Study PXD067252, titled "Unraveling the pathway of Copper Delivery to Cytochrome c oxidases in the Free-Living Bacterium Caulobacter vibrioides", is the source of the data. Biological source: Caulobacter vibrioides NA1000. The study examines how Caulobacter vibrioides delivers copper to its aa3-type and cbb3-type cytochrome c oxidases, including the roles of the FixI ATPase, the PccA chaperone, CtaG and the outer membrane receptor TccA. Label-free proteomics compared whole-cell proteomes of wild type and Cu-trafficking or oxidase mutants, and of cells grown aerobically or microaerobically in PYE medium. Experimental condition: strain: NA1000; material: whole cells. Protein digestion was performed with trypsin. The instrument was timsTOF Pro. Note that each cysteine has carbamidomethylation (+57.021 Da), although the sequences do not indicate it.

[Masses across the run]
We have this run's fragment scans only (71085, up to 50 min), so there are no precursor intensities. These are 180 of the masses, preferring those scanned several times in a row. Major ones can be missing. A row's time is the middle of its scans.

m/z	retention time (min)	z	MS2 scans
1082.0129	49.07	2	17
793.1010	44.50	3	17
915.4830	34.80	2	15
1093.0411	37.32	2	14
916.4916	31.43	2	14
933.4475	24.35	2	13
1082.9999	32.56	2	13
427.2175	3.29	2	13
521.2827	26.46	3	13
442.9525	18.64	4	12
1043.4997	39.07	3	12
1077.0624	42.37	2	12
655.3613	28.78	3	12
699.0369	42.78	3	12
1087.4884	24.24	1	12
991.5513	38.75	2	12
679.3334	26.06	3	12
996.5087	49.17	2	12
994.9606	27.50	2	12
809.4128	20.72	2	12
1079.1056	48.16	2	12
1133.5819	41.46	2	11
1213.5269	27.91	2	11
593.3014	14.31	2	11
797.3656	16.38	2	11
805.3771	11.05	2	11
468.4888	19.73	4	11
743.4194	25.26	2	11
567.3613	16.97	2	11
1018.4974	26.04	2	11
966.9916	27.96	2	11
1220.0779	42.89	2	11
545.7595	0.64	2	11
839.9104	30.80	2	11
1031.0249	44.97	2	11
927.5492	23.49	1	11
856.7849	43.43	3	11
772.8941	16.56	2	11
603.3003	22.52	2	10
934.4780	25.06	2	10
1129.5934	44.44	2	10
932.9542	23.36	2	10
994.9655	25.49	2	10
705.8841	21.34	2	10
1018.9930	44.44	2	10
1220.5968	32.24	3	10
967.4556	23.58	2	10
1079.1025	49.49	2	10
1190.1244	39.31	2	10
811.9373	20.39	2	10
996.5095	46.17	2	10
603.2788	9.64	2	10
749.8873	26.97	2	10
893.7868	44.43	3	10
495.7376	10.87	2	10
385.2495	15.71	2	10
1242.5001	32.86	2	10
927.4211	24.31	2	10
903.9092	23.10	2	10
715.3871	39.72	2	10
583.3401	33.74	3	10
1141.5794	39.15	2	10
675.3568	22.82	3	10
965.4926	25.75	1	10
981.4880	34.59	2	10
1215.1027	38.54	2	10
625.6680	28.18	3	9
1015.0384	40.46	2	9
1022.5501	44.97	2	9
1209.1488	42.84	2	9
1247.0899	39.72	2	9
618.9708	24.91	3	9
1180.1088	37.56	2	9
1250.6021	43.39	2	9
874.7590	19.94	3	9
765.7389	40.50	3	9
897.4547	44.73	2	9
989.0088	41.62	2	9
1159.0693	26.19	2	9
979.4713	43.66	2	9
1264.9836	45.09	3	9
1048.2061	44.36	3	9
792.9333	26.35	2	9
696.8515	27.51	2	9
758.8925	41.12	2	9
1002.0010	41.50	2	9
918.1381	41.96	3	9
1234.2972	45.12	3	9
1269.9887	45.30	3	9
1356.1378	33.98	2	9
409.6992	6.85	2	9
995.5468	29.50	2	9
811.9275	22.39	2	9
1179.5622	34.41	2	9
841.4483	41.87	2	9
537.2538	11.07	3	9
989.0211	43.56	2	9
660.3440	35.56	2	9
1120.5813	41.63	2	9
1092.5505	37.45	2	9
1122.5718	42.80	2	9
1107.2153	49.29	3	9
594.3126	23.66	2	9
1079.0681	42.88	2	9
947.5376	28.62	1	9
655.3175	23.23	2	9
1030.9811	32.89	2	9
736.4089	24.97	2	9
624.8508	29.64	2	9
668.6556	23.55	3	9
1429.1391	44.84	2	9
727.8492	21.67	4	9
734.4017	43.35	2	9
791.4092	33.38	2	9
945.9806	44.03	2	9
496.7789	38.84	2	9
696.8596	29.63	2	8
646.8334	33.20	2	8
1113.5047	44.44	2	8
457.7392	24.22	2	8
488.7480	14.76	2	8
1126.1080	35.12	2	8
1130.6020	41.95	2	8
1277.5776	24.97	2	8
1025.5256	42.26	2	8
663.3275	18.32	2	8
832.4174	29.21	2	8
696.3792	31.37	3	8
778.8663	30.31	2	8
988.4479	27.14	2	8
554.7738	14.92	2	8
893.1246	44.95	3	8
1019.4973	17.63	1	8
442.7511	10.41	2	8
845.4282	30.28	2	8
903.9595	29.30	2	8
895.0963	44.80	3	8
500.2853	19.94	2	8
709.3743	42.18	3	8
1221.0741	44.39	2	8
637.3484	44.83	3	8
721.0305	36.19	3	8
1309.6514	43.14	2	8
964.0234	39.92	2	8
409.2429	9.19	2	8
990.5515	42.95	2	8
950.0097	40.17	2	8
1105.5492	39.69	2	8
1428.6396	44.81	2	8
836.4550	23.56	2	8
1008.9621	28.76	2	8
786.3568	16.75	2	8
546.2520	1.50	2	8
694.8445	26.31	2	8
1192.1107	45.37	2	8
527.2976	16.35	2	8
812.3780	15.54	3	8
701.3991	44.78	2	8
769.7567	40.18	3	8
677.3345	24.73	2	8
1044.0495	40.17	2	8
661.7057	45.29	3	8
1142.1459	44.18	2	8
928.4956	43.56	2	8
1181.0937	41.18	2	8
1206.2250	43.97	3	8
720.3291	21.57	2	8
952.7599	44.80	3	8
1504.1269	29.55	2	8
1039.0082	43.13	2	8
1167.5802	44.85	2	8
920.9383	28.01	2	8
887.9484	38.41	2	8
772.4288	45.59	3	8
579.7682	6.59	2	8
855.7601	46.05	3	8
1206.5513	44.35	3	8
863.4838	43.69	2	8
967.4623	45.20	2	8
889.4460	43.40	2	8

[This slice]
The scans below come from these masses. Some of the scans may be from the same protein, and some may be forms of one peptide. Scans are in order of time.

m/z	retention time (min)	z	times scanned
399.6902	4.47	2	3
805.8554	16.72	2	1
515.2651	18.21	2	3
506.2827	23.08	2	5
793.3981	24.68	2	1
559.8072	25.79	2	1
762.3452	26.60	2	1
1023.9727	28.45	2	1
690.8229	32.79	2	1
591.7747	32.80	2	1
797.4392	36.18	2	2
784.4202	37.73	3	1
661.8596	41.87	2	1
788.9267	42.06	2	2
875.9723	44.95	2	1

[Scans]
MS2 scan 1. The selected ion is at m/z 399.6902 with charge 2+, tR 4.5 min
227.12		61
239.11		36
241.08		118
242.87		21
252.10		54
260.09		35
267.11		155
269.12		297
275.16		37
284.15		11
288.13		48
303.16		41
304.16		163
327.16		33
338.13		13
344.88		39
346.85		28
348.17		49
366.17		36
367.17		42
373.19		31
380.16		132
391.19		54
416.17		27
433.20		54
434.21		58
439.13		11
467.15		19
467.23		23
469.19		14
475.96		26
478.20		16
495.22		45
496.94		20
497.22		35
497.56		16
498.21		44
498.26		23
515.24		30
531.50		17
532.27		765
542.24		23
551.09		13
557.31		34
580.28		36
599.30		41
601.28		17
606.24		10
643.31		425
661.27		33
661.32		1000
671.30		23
Proposed peptide: no peptide assigned

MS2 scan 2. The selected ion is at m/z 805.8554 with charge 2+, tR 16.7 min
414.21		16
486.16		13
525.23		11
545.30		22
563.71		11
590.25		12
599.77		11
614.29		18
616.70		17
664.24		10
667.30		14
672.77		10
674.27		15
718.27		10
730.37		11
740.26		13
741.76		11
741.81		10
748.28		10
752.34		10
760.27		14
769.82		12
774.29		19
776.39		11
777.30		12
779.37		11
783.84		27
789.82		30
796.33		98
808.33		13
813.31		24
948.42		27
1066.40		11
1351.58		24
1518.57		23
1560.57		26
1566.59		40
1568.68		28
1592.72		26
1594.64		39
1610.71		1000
Proposed peptide: KMATACQCDQELR
Match confidence: 0.90
Source protein: Transcription initiation protein (CCNA_02311, A0A0H3C9H9)
Ions assigned: parent = 1610.71, y7 = 948.42, y11 = 1351.58, y4 = 545.30, b4-18 = 414.21, y9(2+) = 590.25, b9 = 1066.40, y12(2+) = 741.81

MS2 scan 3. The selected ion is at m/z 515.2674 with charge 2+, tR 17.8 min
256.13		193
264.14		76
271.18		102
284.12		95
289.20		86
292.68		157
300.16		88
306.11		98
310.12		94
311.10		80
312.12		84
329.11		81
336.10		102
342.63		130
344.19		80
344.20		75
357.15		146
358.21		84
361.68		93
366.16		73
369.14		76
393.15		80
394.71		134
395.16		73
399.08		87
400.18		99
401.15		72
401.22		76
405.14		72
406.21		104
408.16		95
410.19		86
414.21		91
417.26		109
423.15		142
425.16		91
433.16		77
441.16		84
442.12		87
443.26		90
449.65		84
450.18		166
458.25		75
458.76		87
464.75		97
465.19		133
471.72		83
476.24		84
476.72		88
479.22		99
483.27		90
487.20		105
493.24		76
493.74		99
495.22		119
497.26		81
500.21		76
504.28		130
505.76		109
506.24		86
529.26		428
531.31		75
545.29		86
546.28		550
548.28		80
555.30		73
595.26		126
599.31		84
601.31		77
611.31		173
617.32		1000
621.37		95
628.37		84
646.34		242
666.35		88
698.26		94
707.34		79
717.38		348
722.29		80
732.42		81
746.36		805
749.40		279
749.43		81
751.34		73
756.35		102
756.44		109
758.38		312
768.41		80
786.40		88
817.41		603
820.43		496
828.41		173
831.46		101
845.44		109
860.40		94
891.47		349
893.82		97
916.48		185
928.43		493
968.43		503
Proposed peptide: no confident match
Seems to contain ions of: IAQAVAEAEK, charge 2, m/z 515.28; its peaks: y4 = 476.24, y6 = 646.34, y7 = 717.38, y8 = 845.44, y9 = 916.48

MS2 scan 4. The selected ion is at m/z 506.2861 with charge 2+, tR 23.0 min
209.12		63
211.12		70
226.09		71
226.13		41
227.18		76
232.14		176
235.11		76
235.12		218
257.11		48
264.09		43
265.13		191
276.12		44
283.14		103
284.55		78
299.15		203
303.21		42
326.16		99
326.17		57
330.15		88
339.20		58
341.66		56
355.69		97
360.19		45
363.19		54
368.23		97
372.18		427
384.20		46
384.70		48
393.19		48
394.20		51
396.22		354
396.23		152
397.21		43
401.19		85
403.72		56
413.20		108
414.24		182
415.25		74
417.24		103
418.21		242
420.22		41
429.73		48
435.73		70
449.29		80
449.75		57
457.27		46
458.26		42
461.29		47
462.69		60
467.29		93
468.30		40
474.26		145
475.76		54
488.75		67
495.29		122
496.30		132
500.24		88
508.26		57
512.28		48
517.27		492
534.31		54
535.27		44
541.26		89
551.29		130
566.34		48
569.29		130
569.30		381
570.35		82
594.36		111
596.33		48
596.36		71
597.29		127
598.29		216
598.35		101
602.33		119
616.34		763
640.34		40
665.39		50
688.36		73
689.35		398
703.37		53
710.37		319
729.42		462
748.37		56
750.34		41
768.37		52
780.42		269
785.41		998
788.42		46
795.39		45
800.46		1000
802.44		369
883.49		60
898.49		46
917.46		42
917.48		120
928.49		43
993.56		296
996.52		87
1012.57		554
Proposed peptide: QT(-h2o)AIVVADGR
Match confidence: 0.90
Source protein: Trypsin-like peptidase (CCNA_00135, A0A0H3C3U5)
Ions assigned: y8 = 800.46, y6 = 616.34, y5 = 517.27, y7 = 729.42, b4 = 396.22, b8 = 780.42, y4 = 418.21, b3-18 = 265.13, y2 = 232.14, b5 = 495.29, b6 = 594.36, b3 = 283.14, a4 = 368.23, y5-17 = 500.24, y9 = 883.49, b7 = 665.39

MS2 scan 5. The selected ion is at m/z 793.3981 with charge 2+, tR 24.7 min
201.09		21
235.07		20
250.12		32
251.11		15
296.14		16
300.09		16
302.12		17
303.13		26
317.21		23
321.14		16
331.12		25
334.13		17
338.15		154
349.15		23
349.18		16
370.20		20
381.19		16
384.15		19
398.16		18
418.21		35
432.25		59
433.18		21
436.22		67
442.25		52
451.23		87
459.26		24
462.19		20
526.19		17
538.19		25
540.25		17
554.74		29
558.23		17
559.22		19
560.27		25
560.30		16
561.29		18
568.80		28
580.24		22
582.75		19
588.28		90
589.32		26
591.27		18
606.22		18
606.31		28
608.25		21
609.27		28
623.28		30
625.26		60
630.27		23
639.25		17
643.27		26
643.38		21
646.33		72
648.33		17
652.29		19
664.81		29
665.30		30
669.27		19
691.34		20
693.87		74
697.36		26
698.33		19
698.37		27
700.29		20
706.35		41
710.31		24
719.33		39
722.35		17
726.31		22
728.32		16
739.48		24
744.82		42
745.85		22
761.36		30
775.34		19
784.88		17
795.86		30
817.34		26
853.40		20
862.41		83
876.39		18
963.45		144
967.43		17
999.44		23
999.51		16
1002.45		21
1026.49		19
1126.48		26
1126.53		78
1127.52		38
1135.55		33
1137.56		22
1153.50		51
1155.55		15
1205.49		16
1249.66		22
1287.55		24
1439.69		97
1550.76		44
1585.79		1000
Proposed peptide: AEHLHMLGHQDGLK
Match confidence: 0.99
Source protein: Cytochrome c biogenesis ATP-binding export protein CcmA (ccmA, Q9A298)
Ions assigned: parent = 1585.79, b3 = 338.15, b13 = 1439.69, b5 = 588.28, b4 = 451.23, b8-18(2+) = 436.22, y4 = 432.25, b6 = 719.33, y10 = 1135.55, y6 = 697.36, b2 = 201.09, a6 = 691.34, b9 = 1026.49, parent-17(2+) = 784.88, y5 = 560.30

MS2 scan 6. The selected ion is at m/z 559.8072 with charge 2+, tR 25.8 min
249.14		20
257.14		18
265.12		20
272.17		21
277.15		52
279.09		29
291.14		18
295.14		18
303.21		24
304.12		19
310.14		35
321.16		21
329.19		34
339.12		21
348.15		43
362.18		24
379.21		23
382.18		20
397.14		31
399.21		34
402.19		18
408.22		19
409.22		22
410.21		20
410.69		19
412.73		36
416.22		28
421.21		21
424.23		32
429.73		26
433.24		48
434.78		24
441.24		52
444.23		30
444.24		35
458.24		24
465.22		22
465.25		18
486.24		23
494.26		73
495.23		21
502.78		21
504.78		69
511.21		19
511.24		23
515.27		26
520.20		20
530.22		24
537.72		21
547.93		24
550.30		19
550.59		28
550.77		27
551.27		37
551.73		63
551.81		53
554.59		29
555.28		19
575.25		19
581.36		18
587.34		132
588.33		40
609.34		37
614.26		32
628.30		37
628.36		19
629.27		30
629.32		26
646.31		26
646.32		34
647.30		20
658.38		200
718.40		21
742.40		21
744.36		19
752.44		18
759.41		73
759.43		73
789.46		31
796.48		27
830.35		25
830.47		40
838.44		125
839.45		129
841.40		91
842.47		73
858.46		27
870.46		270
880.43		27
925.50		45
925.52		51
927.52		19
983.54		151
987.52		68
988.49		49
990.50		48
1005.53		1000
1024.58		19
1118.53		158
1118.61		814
Proposed peptide: IYT(-h2o)TAPETLK
Match confidence: 0.90
Source protein: Trypsin-like peptidase (CCNA_00135, A0A0H3C3U5)
Ions assigned: y9 = 1005.53, parent = 1118.61, y6 = 658.38, y5 = 587.34, b8-18 = 841.40, y9-18(2+) = 494.26, y7 = 759.43, y8 = 842.47, y9-18 = 987.52, b2 = 277.15, y9-17 = 988.49, y8-18(2+) = 412.73, b6 = 629.32, y7-17 = 742.40

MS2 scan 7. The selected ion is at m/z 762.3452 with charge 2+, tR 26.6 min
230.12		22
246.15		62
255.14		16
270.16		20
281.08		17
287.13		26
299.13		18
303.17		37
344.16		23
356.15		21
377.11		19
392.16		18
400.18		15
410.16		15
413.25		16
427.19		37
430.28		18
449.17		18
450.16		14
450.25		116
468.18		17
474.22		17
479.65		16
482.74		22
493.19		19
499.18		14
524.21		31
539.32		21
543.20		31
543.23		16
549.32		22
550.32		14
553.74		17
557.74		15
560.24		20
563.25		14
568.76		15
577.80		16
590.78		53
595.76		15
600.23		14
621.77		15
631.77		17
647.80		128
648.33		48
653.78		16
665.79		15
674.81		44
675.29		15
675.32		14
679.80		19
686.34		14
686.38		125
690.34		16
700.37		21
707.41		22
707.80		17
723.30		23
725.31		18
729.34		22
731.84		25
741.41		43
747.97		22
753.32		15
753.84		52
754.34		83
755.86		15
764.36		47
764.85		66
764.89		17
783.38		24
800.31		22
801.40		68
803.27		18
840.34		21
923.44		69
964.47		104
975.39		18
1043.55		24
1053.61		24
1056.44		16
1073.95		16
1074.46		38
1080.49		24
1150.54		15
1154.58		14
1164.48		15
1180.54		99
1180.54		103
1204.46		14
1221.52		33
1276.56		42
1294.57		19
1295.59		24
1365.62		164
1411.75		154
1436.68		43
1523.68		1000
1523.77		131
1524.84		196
Proposed peptide: SAANTDYDHVFGAR
Match confidence: 0.99
Source protein: Uncharacterized protein (CCNA_02948, A0A0H3CAD6)
Ions assigned: y12 = 1365.62, y11(2+) = 647.80, y6 = 686.38, y4 = 450.25, y8 = 964.47, y10 = 1180.54, parent-17(2+)+i = 754.34, y7 = 801.40, y2 = 246.15, y10(2+) = 590.78, parent-17(2+) = 753.84, y12-17(2+) = 674.81, y13 = 1436.68, y11-18 = 1276.56, b10 = 1074.46, y3 = 303.17, b5-18 = 427.19, b11 = 1221.52, b6-17 = 543.20, ANT internal = 287.13, y7-18 = 783.38, b4 = 344.16, b7 = 723.30, y8(2+) = 482.74, b3 = 230.12, y5 = 549.32, b6 = 560.24, y11 = 1294.57, b9 = 975.39, y8-17(2+) = 474.22, b10-18 = 1056.44, b13(2+) = 675.29

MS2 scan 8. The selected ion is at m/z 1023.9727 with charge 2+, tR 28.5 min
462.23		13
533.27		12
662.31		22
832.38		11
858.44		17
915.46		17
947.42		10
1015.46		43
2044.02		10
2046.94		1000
Proposed peptide: PAAGSTAFEDANGPVEADTAR
Match confidence: 0.90
Source protein: Cytochrome c biogenesis ATP-binding export protein CcmA (ccmA, Q9A298)
Ions assigned: parent = 2046.94, parent-17(2+) = 1015.46, y6 = 662.31, y8 = 858.44, y9 = 915.46, y4 = 462.23, y5 = 533.27, b9 = 832.38, b10 = 947.42

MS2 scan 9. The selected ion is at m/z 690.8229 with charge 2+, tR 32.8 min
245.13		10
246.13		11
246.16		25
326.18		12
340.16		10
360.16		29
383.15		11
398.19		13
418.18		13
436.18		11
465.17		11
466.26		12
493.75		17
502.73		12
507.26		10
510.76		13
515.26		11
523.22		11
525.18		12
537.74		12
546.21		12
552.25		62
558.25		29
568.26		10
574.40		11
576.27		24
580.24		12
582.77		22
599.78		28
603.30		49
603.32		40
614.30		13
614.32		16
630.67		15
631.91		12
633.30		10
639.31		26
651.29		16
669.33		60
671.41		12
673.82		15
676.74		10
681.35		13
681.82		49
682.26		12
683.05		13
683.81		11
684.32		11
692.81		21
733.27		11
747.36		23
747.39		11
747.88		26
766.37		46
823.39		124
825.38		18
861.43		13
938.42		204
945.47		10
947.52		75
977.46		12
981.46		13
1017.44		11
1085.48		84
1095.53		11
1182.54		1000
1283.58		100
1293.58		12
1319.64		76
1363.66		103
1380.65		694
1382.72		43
Proposed peptide: PTPFDGYEVEAR
Match confidence: 0.99
Source protein: PDZ domain family protein (CCNA_00150, A0A0H3C2W3)
Ions assigned: y10 = 1182.54, y8 = 938.42, y7 = 823.39, y11 = 1283.58, y9 = 1085.48, y5 = 603.30, parent-18(2+) = 681.82, y6 = 766.37, PFD internal = 360.16, b5 = 558.25, y2 = 246.16, y10-18(2+) = 582.77, PF internal = 245.13, y11-18(2+) = 633.30

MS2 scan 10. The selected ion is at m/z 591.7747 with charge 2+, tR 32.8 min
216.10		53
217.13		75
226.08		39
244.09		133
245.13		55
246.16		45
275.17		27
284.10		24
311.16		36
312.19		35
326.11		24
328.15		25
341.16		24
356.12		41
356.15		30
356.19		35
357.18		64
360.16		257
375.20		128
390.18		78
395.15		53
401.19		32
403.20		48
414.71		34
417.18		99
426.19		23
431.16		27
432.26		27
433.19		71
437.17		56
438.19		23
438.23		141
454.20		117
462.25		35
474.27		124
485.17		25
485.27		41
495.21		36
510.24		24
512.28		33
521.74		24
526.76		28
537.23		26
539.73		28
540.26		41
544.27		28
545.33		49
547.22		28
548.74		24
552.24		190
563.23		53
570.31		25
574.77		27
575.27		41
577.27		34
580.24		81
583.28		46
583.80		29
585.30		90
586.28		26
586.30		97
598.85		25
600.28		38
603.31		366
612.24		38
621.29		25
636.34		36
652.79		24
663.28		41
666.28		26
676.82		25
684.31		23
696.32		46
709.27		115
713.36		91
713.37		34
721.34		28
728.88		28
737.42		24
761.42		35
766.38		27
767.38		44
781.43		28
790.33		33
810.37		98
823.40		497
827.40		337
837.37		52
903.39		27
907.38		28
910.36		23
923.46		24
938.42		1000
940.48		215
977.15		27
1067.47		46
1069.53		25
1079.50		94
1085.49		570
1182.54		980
Relative to scan 9, the neutral mass is about 198.10 Da lighter. The peaks in common include scan 9's y2, y5, y6, y7, y8 and y9. Shifted by that mass: that scan's b5 to 360.16 (b3 here).
Proposed peptide: PFDGYEVEAR
Match confidence: 0.99
Source protein: PDZ domain family protein (CCNA_00150, A0A0H3C2W3)
Ions assigned: y8 = 938.42, parent = 1182.54, y9 = 1085.49, y7 = 823.40, y5 = 603.31, b3 = 360.16, a5 = 552.24, y3 = 375.20, y4 = 474.27, b4 = 417.18, y5-18 = 585.30, b5 = 580.24, a2 = 217.13, b2 = 245.13, y7-18(2+) = 403.20, y9-18 = 1067.47, y2 = 246.16, b7-18 = 790.33, y6 = 766.38, y5-17 = 586.28

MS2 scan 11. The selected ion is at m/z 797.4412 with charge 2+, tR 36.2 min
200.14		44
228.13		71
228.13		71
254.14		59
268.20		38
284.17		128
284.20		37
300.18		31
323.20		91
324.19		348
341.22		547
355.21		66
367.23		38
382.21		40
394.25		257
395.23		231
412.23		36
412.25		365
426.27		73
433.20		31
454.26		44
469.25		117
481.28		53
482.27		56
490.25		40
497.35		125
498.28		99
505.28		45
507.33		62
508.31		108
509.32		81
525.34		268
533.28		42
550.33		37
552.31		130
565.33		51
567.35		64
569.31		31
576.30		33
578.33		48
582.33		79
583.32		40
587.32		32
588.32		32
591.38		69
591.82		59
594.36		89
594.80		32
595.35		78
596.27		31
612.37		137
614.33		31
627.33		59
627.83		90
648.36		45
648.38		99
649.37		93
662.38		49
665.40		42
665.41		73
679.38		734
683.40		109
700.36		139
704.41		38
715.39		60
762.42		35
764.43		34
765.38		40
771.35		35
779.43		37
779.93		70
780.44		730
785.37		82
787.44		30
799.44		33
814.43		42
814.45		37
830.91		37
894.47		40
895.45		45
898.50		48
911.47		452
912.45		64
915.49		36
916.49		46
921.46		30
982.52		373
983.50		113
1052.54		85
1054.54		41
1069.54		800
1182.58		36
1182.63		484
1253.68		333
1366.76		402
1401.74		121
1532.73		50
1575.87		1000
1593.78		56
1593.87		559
Proposed peptide: QVLALSAMTPINAHK
Match confidence: 0.99
Source protein: Ring hydroxylating diooxygenase (CCNA_00774, A0A0H3C7S2)
Ions assigned: y10 = 1069.54, y6 = 679.38, y7 = 780.44, parent = 1593.87, b3 = 341.22, y11 = 1182.63, y8 = 911.47, y13 = 1366.76, y9 = 982.52, b4 = 412.25, b3-17 = 324.19, y12 = 1253.68, b5 = 525.34, b4-18 = 394.25, b4-17 = 395.23, b6 = 612.37, y2 = 284.17, a5 = 497.35, y4 = 469.25, b7 = 683.40, b5-17 = 508.31, b3-18 = 323.20, y12(2+)+i = 627.83, b6-18 = 594.36, y5 = 582.33, b6-17 = 595.35, b2 = 228.13, y3 = 355.21, b5-18 = 507.33, b14-18(2+) = 715.39, y12(2+) = 627.33, y11(2+) = 591.82, a2 = 200.14, PINAH internal = 533.28, b7-18 = 665.40, y7-17(2+) = 382.21, b8 = 814.45, VLA internal = 284.20, b9 = 915.49, y7-18 = 762.42

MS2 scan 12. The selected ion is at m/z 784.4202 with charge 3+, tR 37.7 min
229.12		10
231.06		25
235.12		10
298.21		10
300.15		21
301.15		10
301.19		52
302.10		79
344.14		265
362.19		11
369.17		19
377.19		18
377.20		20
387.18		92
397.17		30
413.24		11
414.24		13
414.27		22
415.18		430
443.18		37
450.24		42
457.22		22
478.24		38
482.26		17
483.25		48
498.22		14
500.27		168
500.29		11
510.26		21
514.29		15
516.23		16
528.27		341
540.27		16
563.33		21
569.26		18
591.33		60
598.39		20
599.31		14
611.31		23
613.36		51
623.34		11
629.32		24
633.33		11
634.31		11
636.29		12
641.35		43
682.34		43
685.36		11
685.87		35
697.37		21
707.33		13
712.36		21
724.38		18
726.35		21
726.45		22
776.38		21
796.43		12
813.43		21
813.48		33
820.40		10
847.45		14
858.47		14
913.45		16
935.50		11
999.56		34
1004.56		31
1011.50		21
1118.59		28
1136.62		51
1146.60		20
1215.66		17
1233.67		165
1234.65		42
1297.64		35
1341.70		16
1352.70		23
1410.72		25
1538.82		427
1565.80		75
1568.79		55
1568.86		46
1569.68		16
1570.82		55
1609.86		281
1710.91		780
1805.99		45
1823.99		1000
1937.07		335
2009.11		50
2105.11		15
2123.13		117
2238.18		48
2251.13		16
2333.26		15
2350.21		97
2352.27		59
Proposed peptide: LDDAIITAPAHPHWSGAALIGPK
Match confidence: 0.99
Source protein: PDZ domain family protein (CCNA_00150, A0A0H3C2W3)
Ions assigned: y18 = 1823.99, y17 = 1710.91, b4 = 415.18, y15 = 1538.82, b5 = 528.27, y19 = 1937.07, y16 = 1609.86, b3 = 344.14, a5 = 500.27, y12 = 1233.67, y21 = 2123.13, a4 = 387.18, DDA internal = 302.10, y3 = 301.19, a6 = 613.36, y11 = 1136.62, y22 = 2238.18, y18-18 = 1805.99, b6 = 641.35, y13(2+) = 685.87, y10 = 999.56, y9 = 813.48, y20(2+) = 1004.56, b4-18 = 397.17, b11 = 1118.59, DD internal = 231.06, b13 = 1352.70, y4 = 414.27, y8 = 726.45, DAI internal = 300.15, PAHPHW internal = 726.35, b5-18 = 510.26, b8 = 813.43, y6 = 598.39, b7-18 = 724.38, PAHPH internal = 540.27, y21-18 = 2105.11, y17-17(2+) = 847.45, PHWSGA internal = 636.29, y16-18(2+) = 796.43, DAII internal = 413.24, b6-18 = 623.34, b2 = 229.12, HP internal = 235.12, AII internal = 298.21

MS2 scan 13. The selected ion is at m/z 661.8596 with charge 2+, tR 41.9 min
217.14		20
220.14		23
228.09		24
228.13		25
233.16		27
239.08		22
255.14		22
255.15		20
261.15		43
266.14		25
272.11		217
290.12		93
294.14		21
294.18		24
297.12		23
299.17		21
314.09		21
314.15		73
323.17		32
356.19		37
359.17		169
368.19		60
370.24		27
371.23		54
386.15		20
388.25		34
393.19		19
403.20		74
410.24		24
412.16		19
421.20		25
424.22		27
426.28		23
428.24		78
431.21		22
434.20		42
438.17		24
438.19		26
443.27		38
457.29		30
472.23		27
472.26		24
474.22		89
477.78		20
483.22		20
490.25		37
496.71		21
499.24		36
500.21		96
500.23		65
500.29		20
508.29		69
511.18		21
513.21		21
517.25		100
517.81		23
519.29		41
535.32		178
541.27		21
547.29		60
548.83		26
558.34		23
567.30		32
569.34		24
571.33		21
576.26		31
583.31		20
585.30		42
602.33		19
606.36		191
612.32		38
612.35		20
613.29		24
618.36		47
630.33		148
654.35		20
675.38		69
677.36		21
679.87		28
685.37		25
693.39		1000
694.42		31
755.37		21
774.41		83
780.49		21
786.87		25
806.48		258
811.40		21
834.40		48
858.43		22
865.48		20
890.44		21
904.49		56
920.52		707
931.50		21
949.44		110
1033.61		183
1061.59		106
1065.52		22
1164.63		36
Proposed peptide: ASMLNISAFQLK
Match confidence: 0.99
Source protein: TonB-dependent receptor (CCNA_01021, A0A0H3C6A4)
Ions assigned: y6 = 693.39, y8 = 920.52, y7 = 806.48, b3-18 = 272.11, y5 = 606.36, y9 = 1033.61, y4 = 535.32, MLN internal = 359.17, b6 = 630.33, b5 = 517.25, b5-17 = 500.21, b3 = 290.12, b4 = 403.20, y6-18 = 675.38, y3-17 = 371.23, SAFQ internal = 434.20, b6-18 = 612.32, b5-18 = 499.24, y10 = 1164.63, y3 = 388.25, LN internal = 228.13, b6-17 = 613.29, MLNI internal = 472.26, a6 = 602.33

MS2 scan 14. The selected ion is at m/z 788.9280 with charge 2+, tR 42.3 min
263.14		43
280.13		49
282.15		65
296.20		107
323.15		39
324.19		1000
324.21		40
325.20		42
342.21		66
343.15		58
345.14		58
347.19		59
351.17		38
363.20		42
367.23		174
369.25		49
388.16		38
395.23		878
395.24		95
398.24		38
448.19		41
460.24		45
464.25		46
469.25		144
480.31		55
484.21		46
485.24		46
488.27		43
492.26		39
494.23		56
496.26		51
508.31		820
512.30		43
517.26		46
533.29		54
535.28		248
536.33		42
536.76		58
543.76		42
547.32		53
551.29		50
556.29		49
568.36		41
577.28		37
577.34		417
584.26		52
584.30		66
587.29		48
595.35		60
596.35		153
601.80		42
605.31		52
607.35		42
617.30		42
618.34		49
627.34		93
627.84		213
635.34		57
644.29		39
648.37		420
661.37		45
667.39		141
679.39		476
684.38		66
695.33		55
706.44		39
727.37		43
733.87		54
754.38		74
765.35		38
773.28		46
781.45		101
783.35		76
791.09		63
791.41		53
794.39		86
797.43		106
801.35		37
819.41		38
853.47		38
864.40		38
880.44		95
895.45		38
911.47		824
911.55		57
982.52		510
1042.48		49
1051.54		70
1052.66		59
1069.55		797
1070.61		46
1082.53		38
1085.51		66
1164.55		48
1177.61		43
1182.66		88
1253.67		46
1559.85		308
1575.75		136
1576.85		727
Against scan 11, the neutral mass is about 17.03 Da lighter. Recurring here: scan 11's y4, y6, y8, y9, y10, y12 and y12(2+). Shifted by that mass: that scan's b3 to 324.19, b4 to 395.23, b5 to 508.31, b6 to 595.35, b8 to 797.43.
Proposed peptide: (pyro)-QVLALSAMTPINAHK
Match confidence: 0.99
Source protein: Ring hydroxylating diooxygenase (CCNA_00774, A0A0H3C7S2)
Ions assigned: b3 = 324.19, b4 = 395.23, y8 = 911.47, b5 = 508.31, y10 = 1069.55, parent = 1576.85, y9 = 982.52, y6 = 679.39, b7-18 = 648.37, b6-18 = 577.34, y10(2+) = 535.28, a4 = 367.23, y4 = 469.25, a3 = 296.20, b8 = 797.43, y12(2+) = 627.34, y10-18 = 1051.54, b6 = 595.35, PINAH internal = 533.29, y12-18(2+) = 618.34, y12 = 1253.67, NAH internal = 323.15

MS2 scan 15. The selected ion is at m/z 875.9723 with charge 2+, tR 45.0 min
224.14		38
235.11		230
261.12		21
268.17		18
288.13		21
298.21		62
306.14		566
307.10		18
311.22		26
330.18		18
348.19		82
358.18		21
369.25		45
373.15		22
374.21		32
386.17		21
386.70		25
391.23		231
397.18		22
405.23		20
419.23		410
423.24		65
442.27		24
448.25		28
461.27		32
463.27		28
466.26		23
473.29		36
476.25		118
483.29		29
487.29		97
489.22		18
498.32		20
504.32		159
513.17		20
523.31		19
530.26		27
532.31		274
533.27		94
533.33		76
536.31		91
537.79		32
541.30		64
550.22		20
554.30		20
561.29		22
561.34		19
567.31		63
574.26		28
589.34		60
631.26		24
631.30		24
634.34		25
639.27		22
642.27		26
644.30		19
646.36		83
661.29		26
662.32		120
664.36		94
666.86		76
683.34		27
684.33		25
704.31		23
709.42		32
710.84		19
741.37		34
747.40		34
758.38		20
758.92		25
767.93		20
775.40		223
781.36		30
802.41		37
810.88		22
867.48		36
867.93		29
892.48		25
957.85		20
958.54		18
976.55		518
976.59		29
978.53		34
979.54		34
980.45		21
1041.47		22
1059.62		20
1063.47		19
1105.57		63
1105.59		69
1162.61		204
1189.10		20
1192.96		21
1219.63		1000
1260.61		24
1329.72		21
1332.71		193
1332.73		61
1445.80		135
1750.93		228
Proposed peptide: AYAILGGEPLTEITFR
Match confidence: 0.99
Source protein: Ring hydroxylating diooxygenase (CCNA_00774, A0A0H3C7S2)
Ions assigned: y11 = 1219.63, b3 = 306.14, y8 = 976.55, b4 = 419.23, b5 = 532.31, a4 = 391.23, b2 = 235.11, parent = 1750.93, b8 = 775.40, y10 = 1162.61, y12 = 1332.71, a5 = 504.32, y13 = 1445.80, y4 = 536.31, b7 = 646.36, YAI internal = 348.19, y12(2+) = 666.86, y9 = 1105.59, y3 = 423.24, AIL internal = 298.21, b6 = 589.34, parent-17(2+) = 867.48, a8 = 747.40, YAIL internal = 461.27, y14(2+) = 758.92, y3-18 = 405.23, y8-18 = 958.54

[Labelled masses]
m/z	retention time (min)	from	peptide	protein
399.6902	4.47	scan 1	unknown	-
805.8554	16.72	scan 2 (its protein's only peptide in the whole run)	KMATACQCDQELR	Transcription initiation protein (A0A0H3C9H9) (rests on one peptide)
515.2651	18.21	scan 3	unknown	-
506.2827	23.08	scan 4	QT(-h2o)AIVVADGR	Trypsin-like peptidase (A0A0H3C3U5)
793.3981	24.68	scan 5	AEHLHMLGHQDGLK	ccmA
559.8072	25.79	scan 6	IYT(-h2o)TAPETLK	Trypsin-like peptidase (A0A0H3C3U5)
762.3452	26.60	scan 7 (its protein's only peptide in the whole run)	SAANTDYDHVFGAR	Uncharacterized protein (A0A0H3CAD6) (rests on one peptide)
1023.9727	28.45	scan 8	PAAGSTAFEDANGPVEADTAR	ccmA
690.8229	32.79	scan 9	PTPFDGYEVEAR	PDZ domain family protein (A0A0H3C2W3)
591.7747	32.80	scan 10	PFDGYEVEAR	PDZ domain family protein (A0A0H3C2W3)
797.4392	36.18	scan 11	QVLALSAMTPINAHK	Ring hydroxylating diooxygenase (A0A0H3C7S2)
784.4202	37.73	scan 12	LDDAIITAPAHPHWSGAALIGPK	PDZ domain family protein (A0A0H3C2W3)
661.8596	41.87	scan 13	ASMLNISAFQLK	TonB-dependent receptor (A0A0H3C6A4)
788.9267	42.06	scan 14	(pyro)-QVLALSAMTPINAHK	Ring hydroxylating diooxygenase (A0A0H3C7S2)
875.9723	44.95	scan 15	AYAILGGEPLTEITFR	Ring hydroxylating diooxygenase (A0A0H3C7S2)

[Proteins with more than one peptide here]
- Scans 4 and 6: 2 peptides of Trypsin-like peptidase (CCNA_00135, A0A0H3C3U5). These scans cover residues 93-102 and 222-231 of its 277 residues.
- Scans 5 and 8: 2 peptides of Cytochrome c biogenesis ATP-binding export protein CcmA (ccmA, Q9A298). These scans cover residues 56-90 of its 204 residues.
- Scans 9, 10 and 12: 3 peptides of PDZ domain family protein (CCNA_00150, A0A0H3C2W3). These scans cover residues 2-13 and 160-182 of its 325 residues.
- Scans 11, 14 and 15: 2 peptides of Ring hydroxylating diooxygenase (CCNA_00774, A0A0H3C7S2). These scans cover residues 233-248 and 263-277 of its 369 residues.